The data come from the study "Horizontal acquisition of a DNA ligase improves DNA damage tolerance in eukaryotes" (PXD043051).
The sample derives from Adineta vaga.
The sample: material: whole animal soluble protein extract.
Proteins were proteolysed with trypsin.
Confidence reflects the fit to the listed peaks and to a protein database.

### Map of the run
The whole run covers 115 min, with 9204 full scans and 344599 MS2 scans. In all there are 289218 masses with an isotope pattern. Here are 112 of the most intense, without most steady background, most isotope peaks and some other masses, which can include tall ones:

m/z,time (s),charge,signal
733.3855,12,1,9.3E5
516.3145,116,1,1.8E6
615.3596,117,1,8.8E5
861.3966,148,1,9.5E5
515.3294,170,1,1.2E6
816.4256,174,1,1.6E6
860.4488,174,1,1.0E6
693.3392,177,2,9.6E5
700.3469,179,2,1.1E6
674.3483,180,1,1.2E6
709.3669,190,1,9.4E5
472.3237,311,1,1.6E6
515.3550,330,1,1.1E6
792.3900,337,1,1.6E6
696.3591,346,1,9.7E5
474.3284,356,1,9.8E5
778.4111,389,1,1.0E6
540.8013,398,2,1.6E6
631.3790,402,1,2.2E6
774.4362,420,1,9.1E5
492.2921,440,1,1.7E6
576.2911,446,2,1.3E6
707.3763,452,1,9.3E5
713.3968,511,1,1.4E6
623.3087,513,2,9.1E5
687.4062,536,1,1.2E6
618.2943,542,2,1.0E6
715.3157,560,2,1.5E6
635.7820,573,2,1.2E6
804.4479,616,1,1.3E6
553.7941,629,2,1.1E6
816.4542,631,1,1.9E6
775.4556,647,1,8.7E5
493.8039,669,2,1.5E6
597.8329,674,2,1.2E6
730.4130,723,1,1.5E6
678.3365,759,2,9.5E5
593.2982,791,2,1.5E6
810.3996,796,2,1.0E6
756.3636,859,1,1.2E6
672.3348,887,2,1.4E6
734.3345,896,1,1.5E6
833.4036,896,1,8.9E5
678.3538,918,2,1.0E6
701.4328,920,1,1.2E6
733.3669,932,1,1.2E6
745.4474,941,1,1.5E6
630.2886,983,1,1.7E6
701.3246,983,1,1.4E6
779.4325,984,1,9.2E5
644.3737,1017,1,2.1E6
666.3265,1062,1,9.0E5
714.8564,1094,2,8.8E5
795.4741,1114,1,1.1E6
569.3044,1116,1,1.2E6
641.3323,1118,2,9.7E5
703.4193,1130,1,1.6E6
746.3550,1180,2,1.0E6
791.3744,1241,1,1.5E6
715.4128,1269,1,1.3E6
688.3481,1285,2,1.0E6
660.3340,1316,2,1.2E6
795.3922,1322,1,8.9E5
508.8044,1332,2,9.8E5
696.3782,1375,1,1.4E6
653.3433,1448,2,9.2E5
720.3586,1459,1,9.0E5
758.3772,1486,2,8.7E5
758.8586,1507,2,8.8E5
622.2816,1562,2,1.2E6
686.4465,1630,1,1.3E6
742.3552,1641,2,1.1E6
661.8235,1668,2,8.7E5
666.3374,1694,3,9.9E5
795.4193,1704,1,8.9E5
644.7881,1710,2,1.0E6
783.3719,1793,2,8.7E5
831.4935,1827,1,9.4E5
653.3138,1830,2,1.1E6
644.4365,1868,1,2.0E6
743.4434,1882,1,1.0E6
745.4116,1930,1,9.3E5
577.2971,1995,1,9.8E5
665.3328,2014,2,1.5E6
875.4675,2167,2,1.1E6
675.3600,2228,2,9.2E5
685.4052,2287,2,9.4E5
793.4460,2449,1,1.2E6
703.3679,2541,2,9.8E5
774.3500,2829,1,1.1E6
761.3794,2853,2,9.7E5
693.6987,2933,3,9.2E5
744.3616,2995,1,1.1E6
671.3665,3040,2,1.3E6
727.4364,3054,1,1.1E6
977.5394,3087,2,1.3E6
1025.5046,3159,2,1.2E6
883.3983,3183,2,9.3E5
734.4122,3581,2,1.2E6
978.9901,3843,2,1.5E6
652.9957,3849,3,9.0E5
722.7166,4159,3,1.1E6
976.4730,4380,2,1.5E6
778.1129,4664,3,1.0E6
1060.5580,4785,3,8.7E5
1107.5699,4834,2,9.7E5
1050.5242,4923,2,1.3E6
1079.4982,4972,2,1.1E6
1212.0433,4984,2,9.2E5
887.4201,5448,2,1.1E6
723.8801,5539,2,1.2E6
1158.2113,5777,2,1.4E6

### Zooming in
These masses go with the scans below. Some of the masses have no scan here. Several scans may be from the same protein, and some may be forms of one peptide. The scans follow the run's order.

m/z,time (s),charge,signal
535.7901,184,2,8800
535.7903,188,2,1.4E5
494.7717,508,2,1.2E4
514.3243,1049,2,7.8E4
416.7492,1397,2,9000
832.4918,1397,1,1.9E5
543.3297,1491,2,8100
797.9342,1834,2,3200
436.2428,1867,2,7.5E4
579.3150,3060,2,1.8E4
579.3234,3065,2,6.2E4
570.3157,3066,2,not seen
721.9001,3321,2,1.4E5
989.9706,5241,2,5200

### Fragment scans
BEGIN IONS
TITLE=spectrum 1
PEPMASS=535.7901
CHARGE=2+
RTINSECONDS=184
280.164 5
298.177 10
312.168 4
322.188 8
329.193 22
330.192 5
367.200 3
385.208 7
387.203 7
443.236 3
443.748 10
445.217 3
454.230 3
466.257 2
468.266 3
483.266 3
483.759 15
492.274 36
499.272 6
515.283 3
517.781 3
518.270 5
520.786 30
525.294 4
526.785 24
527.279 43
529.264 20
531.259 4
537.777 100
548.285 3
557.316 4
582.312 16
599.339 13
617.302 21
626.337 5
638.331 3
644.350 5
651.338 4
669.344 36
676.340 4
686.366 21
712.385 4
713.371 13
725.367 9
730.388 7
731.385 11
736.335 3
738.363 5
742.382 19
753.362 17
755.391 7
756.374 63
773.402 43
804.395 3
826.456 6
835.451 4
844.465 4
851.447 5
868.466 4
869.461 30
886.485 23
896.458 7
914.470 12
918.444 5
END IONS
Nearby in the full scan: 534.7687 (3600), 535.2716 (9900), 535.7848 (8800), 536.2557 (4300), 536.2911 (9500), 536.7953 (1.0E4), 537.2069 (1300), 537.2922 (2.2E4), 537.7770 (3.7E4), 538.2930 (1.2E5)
Labelled peaks:
280.164,b3-H2O
298.177,b3
312.168,y3-NH3
329.193,y3
367.200,b4-H2O
385.208,b4
387.203,y8 2+
443.748,y9 2+
454.230,b5-H2O
468.266,y4-NH3
483.266,y10-H2O 2+
483.759,y10-NH3 2+
492.274,y10 2+
525.294,y5-NH3
526.785,precursor-H2O 2+
527.279,precursor-NH3 2+
529.264,b6
582.312,y6-NH3
599.339,y6
669.344,y7-NH3
686.366,y7
725.367,b8-NH3
742.382,b8
755.391,y8-H2O
756.374,y8-NH3
773.402,y8
868.466,y9-H2O
869.461,y9-NH3
886.485,y9
896.458,b10
Sequences that fit: {"SPLSSGGRPGR": "confident, 99%"}

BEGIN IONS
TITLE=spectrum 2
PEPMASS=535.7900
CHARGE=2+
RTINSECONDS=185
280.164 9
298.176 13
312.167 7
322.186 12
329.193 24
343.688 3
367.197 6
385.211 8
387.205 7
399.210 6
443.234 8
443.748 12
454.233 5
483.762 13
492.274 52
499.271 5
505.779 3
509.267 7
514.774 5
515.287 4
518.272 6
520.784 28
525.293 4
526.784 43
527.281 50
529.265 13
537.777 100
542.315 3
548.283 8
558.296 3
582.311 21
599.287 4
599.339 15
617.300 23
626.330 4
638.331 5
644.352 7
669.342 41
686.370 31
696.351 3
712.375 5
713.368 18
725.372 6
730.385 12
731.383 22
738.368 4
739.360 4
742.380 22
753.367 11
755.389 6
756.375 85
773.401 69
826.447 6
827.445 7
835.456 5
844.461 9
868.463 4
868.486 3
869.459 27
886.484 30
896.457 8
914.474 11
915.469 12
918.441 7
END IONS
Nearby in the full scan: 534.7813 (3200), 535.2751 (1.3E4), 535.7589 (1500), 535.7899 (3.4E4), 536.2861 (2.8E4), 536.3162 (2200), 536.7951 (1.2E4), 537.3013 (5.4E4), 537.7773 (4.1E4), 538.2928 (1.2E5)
Same precursor as scan 1 and at about the same time. Shared peaks include that scan's y3, y6, y7, y8, y8 2+, y9, y9 2+ and y10 2+.
Labelled peaks:
280.164,b3-H2O
298.176,b3
312.167,y3-NH3
329.193,y3
343.688,y7 2+
367.197,b4-H2O
385.211,b4
387.205,y8 2+
443.748,y9 2+
454.233,b5-H2O
483.762,y10-NH3 2+
492.274,y10 2+
525.293,y5-NH3
526.784,precursor-H2O 2+
527.281,precursor-NH3 2+
529.265,b6
542.315,y5
582.311,y6-NH3
599.339,y6
669.342,y7-NH3
686.370,y7
742.380,b8
755.389,y8-H2O
756.375,y8-NH3
773.401,y8
868.463,a10
868.486,y9-H2O
869.459,y9-NH3
886.484,y9
896.457,b10
Sequences that fit: {"SPLSSGGRPGR": "confident, 99%"}

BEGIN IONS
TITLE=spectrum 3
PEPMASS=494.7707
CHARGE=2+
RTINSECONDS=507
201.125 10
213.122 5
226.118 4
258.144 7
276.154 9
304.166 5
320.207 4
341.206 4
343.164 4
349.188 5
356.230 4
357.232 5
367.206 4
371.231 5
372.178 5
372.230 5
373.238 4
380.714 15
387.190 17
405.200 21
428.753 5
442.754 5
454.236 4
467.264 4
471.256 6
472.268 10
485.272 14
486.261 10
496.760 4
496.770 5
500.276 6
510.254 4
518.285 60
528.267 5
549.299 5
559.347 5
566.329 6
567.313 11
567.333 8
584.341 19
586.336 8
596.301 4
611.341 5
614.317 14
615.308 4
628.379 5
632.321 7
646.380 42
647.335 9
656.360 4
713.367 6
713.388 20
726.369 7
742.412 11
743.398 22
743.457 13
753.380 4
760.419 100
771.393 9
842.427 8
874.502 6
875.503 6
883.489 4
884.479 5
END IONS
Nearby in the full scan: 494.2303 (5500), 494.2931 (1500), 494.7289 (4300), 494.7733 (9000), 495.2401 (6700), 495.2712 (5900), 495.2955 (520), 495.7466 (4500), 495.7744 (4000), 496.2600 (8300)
Labelled peaks:
201.125,a2
258.144,y2-H2O
276.154,y2
356.230,int(LKN)
372.178,int(LEE)
380.714,y6 2+
387.190,y3-H2O
405.200,y3
454.236,b4-NH3
471.256,b4
485.272,int(KNLE)
486.261,precursor-NH3 2+
500.276,y4-H2O
518.285,y4
566.329,b5-H2O
567.313,b5-NH3
584.341,b5
614.317,y5-H2O
615.308,y5-NH3
632.321,y5
713.388,b6
742.412,y6-H2O
743.398,y6-NH3
760.419,y6
842.427,b7
Sequences that fit: {"DLKNLEEK": "probable, 95%"}

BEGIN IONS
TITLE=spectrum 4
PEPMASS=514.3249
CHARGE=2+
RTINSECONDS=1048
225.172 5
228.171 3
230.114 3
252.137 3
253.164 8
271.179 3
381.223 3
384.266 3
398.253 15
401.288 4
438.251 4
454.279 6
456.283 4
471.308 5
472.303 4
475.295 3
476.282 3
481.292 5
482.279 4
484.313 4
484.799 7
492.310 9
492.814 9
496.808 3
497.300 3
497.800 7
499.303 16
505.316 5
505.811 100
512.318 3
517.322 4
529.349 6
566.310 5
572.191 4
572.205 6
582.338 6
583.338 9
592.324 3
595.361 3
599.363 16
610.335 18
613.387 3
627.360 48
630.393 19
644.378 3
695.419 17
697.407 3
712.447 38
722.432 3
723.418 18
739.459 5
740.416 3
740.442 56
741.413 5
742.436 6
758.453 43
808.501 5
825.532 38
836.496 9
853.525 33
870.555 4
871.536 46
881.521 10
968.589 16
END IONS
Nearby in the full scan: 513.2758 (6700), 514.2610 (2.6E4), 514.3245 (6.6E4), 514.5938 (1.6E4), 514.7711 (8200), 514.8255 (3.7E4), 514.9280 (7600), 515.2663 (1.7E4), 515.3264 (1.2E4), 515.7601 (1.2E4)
Labelled peaks:
230.114,int(QT)
253.164,b2-NH3
271.179,y2-NH3
381.223,b3-NH3
384.266,y3-NH3
398.253,b3
401.288,y3
456.283,int(TQLL)
471.308,a4
481.292,b4-H2O
482.279,b4-NH3
499.303,b4
505.316,precursor-H2O 2+
505.811,precursor-NH3 2+
512.318,y4-NH3
529.349,y4
599.363,a5
610.335,b5-NH3
627.360,b5
630.393,y5
712.447,a6
722.432,b6-H2O
723.418,b6-NH3
740.442,b6
758.453,y6
825.532,a7
836.496,b7-NH3
853.525,b7
871.536,y7
Sequences that fit: {"RLQTQLLR": "confident, 99%"}

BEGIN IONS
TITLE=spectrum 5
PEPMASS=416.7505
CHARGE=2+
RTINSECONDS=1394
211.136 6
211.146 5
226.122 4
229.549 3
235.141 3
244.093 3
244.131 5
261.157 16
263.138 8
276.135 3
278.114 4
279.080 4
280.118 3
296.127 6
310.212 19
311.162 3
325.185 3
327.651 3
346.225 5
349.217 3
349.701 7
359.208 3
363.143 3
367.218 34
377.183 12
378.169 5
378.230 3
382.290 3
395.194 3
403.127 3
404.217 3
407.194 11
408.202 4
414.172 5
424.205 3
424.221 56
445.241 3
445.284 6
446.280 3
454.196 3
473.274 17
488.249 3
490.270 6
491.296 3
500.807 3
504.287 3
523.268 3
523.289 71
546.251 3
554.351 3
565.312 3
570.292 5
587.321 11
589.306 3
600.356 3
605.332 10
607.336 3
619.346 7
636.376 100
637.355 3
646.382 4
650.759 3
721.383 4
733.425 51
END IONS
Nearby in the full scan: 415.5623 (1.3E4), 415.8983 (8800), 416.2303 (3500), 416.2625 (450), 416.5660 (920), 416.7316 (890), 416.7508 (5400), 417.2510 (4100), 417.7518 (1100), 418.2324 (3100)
Labelled peaks:
211.146,int(PL)
244.131,y2-NH3
261.157,y2
263.138,int(VY)
278.114,int(YN)
310.212,b3
367.218,y6 2+
377.183,int(VYN)
407.194,y3-NH3
424.221,y3
473.274,int(PLVY)
490.270,int(LVYN)
523.289,y4
587.321,int(PLVYN)
619.346,y5-NH3
636.376,y5
733.425,y6
Sequences that fit: {"VPLVYNK": "confident, 99%"}

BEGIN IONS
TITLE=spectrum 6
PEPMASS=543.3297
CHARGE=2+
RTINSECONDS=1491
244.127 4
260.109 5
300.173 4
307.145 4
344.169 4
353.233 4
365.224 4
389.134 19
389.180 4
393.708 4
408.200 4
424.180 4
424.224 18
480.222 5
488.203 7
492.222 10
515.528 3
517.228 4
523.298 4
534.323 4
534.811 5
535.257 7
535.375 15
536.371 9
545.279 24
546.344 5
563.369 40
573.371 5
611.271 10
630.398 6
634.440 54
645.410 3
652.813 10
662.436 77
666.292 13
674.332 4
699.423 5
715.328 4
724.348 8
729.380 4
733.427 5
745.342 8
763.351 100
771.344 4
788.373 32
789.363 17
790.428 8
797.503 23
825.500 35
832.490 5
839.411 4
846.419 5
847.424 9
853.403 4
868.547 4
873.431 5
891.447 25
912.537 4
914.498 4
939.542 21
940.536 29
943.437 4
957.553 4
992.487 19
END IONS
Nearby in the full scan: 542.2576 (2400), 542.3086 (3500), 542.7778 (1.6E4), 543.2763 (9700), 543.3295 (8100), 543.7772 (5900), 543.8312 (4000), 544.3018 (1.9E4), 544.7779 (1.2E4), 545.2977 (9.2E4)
Against scan 5, the neutral mass is about 253.16 Da heavier. Shared peaks include that scan's y3, y4 and y6. Moved by the same mass: that scan's b3 to 563.369 (b5 here).
Labelled peaks:
244.127,y2-NH3
353.233,b3
424.224,y3
523.298,y4
534.323,precursor-H2O 2+
534.811,precursor-NH3 2+
535.375,a5
546.344,b5-NH3
563.369,b5
634.440,a6
645.410,b6-NH3
662.436,b6
733.427,y6
797.503,a7
825.500,b7
832.490,y7
939.542,b8
Sequences that fit: {"PRVPLVYNK": "confident, 99%"}

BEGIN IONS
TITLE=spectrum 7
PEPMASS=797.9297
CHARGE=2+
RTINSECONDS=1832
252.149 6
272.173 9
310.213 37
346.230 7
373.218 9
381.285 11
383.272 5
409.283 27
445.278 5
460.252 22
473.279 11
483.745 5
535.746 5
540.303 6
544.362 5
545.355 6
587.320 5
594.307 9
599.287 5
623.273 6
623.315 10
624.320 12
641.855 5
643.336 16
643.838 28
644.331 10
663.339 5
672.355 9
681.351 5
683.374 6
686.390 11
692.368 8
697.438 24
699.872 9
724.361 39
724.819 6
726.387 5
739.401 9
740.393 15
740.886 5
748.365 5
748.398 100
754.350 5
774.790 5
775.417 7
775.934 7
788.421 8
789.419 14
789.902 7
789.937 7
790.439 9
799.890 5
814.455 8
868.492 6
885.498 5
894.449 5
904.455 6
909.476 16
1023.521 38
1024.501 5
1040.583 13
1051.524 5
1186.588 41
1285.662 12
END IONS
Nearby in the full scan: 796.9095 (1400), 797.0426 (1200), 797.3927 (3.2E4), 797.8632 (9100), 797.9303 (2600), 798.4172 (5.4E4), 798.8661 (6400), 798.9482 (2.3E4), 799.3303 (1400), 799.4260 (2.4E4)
Compared with scan 5, this peptide measures about 762.36 Da heavier. Shared peaks include scan 5's b3. Moved by the same mass, divided by the ion's charge: that scan's y2 to 1023.521 (y8 here), y3 to 1186.588 (y9 here), y4 to 1285.662 (y10 here), y6 2+ to 748.398 (y12 2+ here).
Labelled peaks:
272.173,y2
310.213,b3
373.218,y3
381.285,a4
409.283,b4
460.252,y4
473.279,int(PLVY)
587.320,int(PLVYN)
623.315,y5
643.336,y10 2+
686.390,b6
699.872,y11 2+
724.361,y6
739.401,y12-H2O 2+
748.398,y12 2+
789.419,precursor-NH3 2+
909.476,y7
1023.521,y8
1186.588,y9
1285.662,y10
Sequences that fit: {"VPLVYNK(cam)TYSTPR": "probable, 90%"}

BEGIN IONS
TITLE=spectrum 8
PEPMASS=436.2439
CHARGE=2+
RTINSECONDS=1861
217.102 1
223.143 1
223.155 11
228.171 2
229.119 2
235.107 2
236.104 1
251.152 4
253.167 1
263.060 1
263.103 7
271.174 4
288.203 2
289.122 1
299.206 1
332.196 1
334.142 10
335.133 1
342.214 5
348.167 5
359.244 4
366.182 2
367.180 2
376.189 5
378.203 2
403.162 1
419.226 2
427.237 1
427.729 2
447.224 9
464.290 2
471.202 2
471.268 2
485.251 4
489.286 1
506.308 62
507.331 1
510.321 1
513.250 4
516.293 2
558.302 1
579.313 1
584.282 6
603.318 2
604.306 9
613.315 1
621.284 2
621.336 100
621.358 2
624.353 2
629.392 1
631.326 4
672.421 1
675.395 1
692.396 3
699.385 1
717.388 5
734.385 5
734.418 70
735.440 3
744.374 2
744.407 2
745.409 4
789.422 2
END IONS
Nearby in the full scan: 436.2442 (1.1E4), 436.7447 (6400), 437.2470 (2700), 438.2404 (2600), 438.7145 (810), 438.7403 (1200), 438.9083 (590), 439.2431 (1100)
Labelled peaks:
223.155,a2
229.119,int(ID)
235.107,int(DF-CO)
251.152,b2
263.103,int(DF)
271.174,y2-NH3
288.203,y2
332.196,int(FAL)
334.142,int(DFA)
342.214,y3-NH3
348.167,b3-H2O
359.244,y3
366.182,b3
376.189,int(IDF)
427.237,precursor-H2O 2+
427.729,precursor-NH3 2+
447.224,int(IDFA)
485.251,a4
489.286,y4-NH3
506.308,y4
513.250,b4
584.282,b5
603.318,y5-H2O
604.306,y5-NH3
621.336,y5
717.388,y6-NH3
734.418,y6
Sequences that fit: {"HIDFALR": "confident, 99%"}

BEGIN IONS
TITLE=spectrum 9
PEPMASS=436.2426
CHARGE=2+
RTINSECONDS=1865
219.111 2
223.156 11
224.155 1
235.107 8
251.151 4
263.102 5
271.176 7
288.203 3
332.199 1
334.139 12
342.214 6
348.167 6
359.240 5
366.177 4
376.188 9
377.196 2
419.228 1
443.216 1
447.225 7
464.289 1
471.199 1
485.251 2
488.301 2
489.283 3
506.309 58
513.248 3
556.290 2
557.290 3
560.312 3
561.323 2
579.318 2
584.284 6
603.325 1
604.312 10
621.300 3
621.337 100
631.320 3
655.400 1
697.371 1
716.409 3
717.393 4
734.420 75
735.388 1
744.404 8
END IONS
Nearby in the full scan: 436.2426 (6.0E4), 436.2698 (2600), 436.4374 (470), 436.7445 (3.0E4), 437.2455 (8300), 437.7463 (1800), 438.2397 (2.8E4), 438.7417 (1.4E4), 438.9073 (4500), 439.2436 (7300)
Same precursor as scan 8 and at about the same time. The peaks in common include that scan's b3, b4, b5, y2, y3, y4, y5 and y6.
Labelled peaks:
219.111,int(FA)
223.156,a2
235.107,int(DF-CO)
251.151,b2
263.102,int(DF)
271.176,y2-NH3
288.203,y2
332.199,int(FAL)
334.139,int(DFA)
342.214,y3-NH3
348.167,b3-H2O
359.240,y3
366.177,b3
376.188,int(IDF)
447.225,int(IDFA)
485.251,a4
488.301,y4-H2O
489.283,y4-NH3
506.309,y4
513.248,b4
556.290,a5
584.284,b5
603.325,y5-H2O
604.312,y5-NH3
621.337,y5
697.371,b6
716.409,y6-H2O
717.393,y6-NH3
734.420,y6
Sequences that fit: {"HIDFALR": "confident, 99%"}

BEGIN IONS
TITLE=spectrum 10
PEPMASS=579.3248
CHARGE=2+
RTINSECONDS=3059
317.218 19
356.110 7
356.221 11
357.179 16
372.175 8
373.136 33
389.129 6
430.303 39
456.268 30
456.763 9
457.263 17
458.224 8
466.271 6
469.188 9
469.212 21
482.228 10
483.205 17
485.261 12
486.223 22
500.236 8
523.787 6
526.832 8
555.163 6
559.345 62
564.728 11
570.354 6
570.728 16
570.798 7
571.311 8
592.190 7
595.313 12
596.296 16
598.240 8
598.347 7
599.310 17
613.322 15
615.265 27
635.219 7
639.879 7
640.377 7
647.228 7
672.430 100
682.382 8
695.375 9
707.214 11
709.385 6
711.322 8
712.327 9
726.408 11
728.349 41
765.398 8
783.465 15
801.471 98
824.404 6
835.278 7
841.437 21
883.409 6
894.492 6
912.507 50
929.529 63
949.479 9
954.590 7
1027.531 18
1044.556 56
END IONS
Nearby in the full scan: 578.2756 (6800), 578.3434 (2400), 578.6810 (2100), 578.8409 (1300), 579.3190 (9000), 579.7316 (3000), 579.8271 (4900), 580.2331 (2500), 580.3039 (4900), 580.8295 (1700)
Labelled peaks:
317.218,y3
356.221,int(LEL)
357.179,b3
372.175,int(ELE)
373.136,int(DQE)
430.303,y4
456.268,y8-H2O 2+
456.763,y8-NH3 2+
458.224,a4
469.188,b4-NH3
485.261,int(ELEL)
486.223,b4
500.236,int(QELE)
559.345,y5
571.311,a5
599.310,b5
672.430,y6
711.322,b6-NH3
728.349,b6
783.465,y7-H2O
801.471,y7
824.404,b7-NH3
841.437,b7
912.507,y8-NH3
929.529,y8
1027.531,y9-NH3
1044.556,y9
Sequences that fit: {"LDQELELIGK": "confident, 99%"}

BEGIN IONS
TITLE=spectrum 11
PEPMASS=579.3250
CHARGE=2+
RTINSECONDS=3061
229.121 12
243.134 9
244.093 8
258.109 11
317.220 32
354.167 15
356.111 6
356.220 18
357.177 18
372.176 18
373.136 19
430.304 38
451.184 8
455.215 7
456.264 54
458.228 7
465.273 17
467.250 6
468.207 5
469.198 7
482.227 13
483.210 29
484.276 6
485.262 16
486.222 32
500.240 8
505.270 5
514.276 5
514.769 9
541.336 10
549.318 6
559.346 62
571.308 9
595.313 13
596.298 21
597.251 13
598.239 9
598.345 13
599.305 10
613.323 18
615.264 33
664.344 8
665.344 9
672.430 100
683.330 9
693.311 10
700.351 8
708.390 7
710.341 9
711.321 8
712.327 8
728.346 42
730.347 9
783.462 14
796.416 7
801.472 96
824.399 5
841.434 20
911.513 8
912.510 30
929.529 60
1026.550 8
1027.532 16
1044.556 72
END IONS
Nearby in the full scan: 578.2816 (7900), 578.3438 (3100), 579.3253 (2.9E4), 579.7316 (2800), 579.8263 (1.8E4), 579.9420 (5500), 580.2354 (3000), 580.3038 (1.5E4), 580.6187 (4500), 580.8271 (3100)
The same precursor as scan 10 and at about the same time. Shared peaks include scan 10's b7, y3, y4, y5, y6, y7, y8 and y9.
Labelled peaks:
229.121,b2
243.134,int(EL)
244.093,int(DQ)
258.109,int(QE)
317.220,y3
354.167,int(ELE-H2O)
356.220,int(LEL)
357.177,b3
372.176,int(ELE)
373.136,int(DQE)
430.304,y4
456.264,y8-H2O 2+
458.228,a4
465.273,y8 2+
468.207,b4-H2O
469.198,b4-NH3
485.262,int(ELEL)
486.222,b4
514.276,y9-NH3 2+
541.336,y5-H2O
559.346,y5
571.308,a5
599.305,b5
672.430,y6
700.351,a6
710.341,b6-H2O
711.321,b6-NH3
728.346,b6
783.462,y7-H2O
801.472,y7
824.399,b7-NH3
841.434,b7
911.513,y8-H2O
912.510,y8-NH3
929.529,y8
1026.550,y9-H2O
1027.532,y9-NH3
1044.556,y9
Sequences that fit: {"LDQELELIGK": "confident, 99%"}

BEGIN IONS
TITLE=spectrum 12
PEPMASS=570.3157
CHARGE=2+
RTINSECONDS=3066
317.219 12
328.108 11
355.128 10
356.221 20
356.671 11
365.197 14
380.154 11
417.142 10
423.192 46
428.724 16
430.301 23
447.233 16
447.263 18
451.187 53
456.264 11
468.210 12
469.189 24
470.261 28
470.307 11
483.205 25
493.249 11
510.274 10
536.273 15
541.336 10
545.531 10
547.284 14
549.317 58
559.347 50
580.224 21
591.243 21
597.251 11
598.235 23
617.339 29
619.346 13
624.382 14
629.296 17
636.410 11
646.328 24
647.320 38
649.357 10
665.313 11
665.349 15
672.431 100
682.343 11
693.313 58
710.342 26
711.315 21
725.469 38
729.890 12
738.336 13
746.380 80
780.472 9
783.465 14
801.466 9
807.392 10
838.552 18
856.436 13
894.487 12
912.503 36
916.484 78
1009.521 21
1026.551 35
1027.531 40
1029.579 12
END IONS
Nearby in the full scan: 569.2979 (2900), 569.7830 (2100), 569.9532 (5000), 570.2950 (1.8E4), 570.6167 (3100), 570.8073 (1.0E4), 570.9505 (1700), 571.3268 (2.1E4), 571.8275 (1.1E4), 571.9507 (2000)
Labelled peaks:
317.219,y3
355.128,int(D(-h2o)QE)
356.221,int(LEL)
430.301,y4
451.187,b4-NH3
456.264,y8-H2O 2+
468.210,b4
541.336,y5-H2O
559.347,y5
672.431,y6
682.343,a6
693.313,b6-NH3
710.342,b6
783.465,y7-H2O
801.466,y7
912.503,y8-NH3
1009.521,y9-NH3
1026.551,y9
Sequences that fit: {"LD(-h2o)QELELIGK": "possible, 45%", "LDQE(-h2o)LELIGK": "possible, 40%"}

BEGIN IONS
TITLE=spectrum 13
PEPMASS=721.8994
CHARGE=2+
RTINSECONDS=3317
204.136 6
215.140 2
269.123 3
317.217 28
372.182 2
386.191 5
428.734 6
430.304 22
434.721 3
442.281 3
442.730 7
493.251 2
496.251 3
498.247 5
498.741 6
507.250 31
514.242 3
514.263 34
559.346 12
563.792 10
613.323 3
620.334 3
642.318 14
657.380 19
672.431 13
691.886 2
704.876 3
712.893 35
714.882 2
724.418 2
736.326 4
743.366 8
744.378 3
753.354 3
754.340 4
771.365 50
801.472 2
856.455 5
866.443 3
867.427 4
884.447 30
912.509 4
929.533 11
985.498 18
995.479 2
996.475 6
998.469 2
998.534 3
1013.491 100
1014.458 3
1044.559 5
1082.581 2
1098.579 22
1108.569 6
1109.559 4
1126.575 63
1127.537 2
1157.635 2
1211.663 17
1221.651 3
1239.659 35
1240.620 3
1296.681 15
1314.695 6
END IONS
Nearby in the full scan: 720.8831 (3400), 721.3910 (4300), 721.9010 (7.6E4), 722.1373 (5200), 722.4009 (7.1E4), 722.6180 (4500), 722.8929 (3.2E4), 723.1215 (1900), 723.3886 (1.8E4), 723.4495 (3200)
Relative to scan 11, the neutral mass is about 285.15 Da heavier. The peaks in common include scan 11's y3, y4, y5, y6, y7, y8 and y9. Moved by the same mass: that scan's b2 to 514.263 (b4 here), b3 to 642.318 (b5 here), b4 to 771.365 (b6 here), b5 to 884.447 (b7 here), b6 to 1013.491 (b8 here).
Labelled peaks:
204.136,y2
269.123,b2-NH3
317.217,y3
430.304,y4
442.730,b7 2+
496.251,b4-H2O
498.247,b8-H2O 2+
498.741,b8-NH3 2+
507.250,b8 2+
514.263,b4
559.346,y5
563.792,b9 2+
620.334,b10 2+
642.318,b5
657.380,y11 2+
672.431,y6
712.893,precursor-H2O 2+
743.366,a6
753.354,b6-H2O
754.340,b6-NH3
771.365,b6
801.472,y7
856.455,a7
866.443,b7-H2O
867.427,b7-NH3
884.447,b7
912.509,y8-NH3
929.533,y8
985.498,a8
995.479,b8-H2O
1013.491,b8
1044.559,y9
1098.579,a9
1108.569,b9-H2O
1109.559,b9-NH3
1126.575,b9
1157.635,y10
1211.663,a10
1221.651,b10-H2O
1239.659,b10
1296.681,b11
Sequences that fit: {"ERLDQELELIGK": "confident, 99%"}

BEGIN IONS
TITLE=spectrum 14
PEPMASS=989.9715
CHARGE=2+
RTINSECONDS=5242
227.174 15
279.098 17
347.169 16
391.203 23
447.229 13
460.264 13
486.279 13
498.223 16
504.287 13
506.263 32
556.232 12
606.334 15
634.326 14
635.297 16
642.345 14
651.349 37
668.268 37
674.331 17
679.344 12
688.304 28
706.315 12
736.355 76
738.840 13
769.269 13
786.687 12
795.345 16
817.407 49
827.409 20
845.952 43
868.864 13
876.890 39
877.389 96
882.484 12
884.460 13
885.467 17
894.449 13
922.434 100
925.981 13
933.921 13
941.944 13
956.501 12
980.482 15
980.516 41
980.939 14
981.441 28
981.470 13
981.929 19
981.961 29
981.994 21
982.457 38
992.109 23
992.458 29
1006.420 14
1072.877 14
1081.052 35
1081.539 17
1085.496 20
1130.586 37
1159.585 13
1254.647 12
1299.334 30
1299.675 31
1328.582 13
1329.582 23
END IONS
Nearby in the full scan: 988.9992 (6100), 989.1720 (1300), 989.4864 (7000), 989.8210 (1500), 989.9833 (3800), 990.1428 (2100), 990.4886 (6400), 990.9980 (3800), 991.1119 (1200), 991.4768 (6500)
Labelled peaks:
227.174,b2
486.279,b4-H2O
504.287,b4
506.263,y4
634.326,b5-NH3
635.297,y5
651.349,b5
736.355,y6
795.345,y12 2+
876.890,y13 2+
894.449,b7
922.434,y7
981.441,precursor-NH3 2+
1085.496,y8
1328.582,y10
Sequences that fit: {"LLYNFNEYWTEMVEK": "confident, 99%"}

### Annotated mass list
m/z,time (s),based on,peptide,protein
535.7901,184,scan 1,SPLSSGGRPGR,Small ribosomal subunit protein uS4 (A0A816HDN2)
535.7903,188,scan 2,SPLSSGGRPGR,Small ribosomal subunit protein uS4 (A0A816HDN2)
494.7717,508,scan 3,DLKNLEEK,Uncharacterized protein (A0A818I4F3)
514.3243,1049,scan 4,RLQTQLLR,Small ribosomal subunit protein uS4 (A0A816HDN2)
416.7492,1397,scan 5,VPLVYNK,Small ribosomal subunit protein uS4 (A0A816HDN2)
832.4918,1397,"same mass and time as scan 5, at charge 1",VPLVYNK,Small ribosomal subunit protein uS4 (A0A816HDN2)
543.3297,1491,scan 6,PRVPLVYNK,Small ribosomal subunit protein uS4 (A0A816HDN2)
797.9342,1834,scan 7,VPLVYNK(cam)TYSTPR,Small ribosomal subunit protein uS4 (A0A816HDN2)
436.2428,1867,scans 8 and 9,HIDFALR,Small ribosomal subunit protein uS4 (A0A816HDN2)
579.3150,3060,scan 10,LDQELELIGK,Small ribosomal subunit protein uS4 (A0A816HDN2)
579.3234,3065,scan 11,LDQELELIGK,Small ribosomal subunit protein uS4 (A0A816HDN2)
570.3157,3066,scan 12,LD(-h2o)QELELIGK (site uncertain),Small ribosomal subunit protein uS4 (A0A816HDN2)
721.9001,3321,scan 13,ERLDQELELIGK,Small ribosomal subunit protein uS4 (A0A816HDN2)
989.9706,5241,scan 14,LLYNFNEYWTEMVEK,Uncharacterized protein (A0A818I4F3)

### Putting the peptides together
- Scans 1, 2, 4, 5, 6, 7, 8, 9, 10, 11, 12 and 13: 8 peptides of Small ribosomal subunit protein uS4 (XAT740_LOCUS62288, A0A816HDN2, Adineta ricciae). These scans cover residues 2-16, 22-33, 108-115 and 155-172 of its 194 residues.
- Scans 3 and 14: 2 peptides of Uncharacterized protein (OXD698_LOCUS2225, A0A818I4F3, Adineta steineri). These scans cover residues 476-498 of its 595 residues.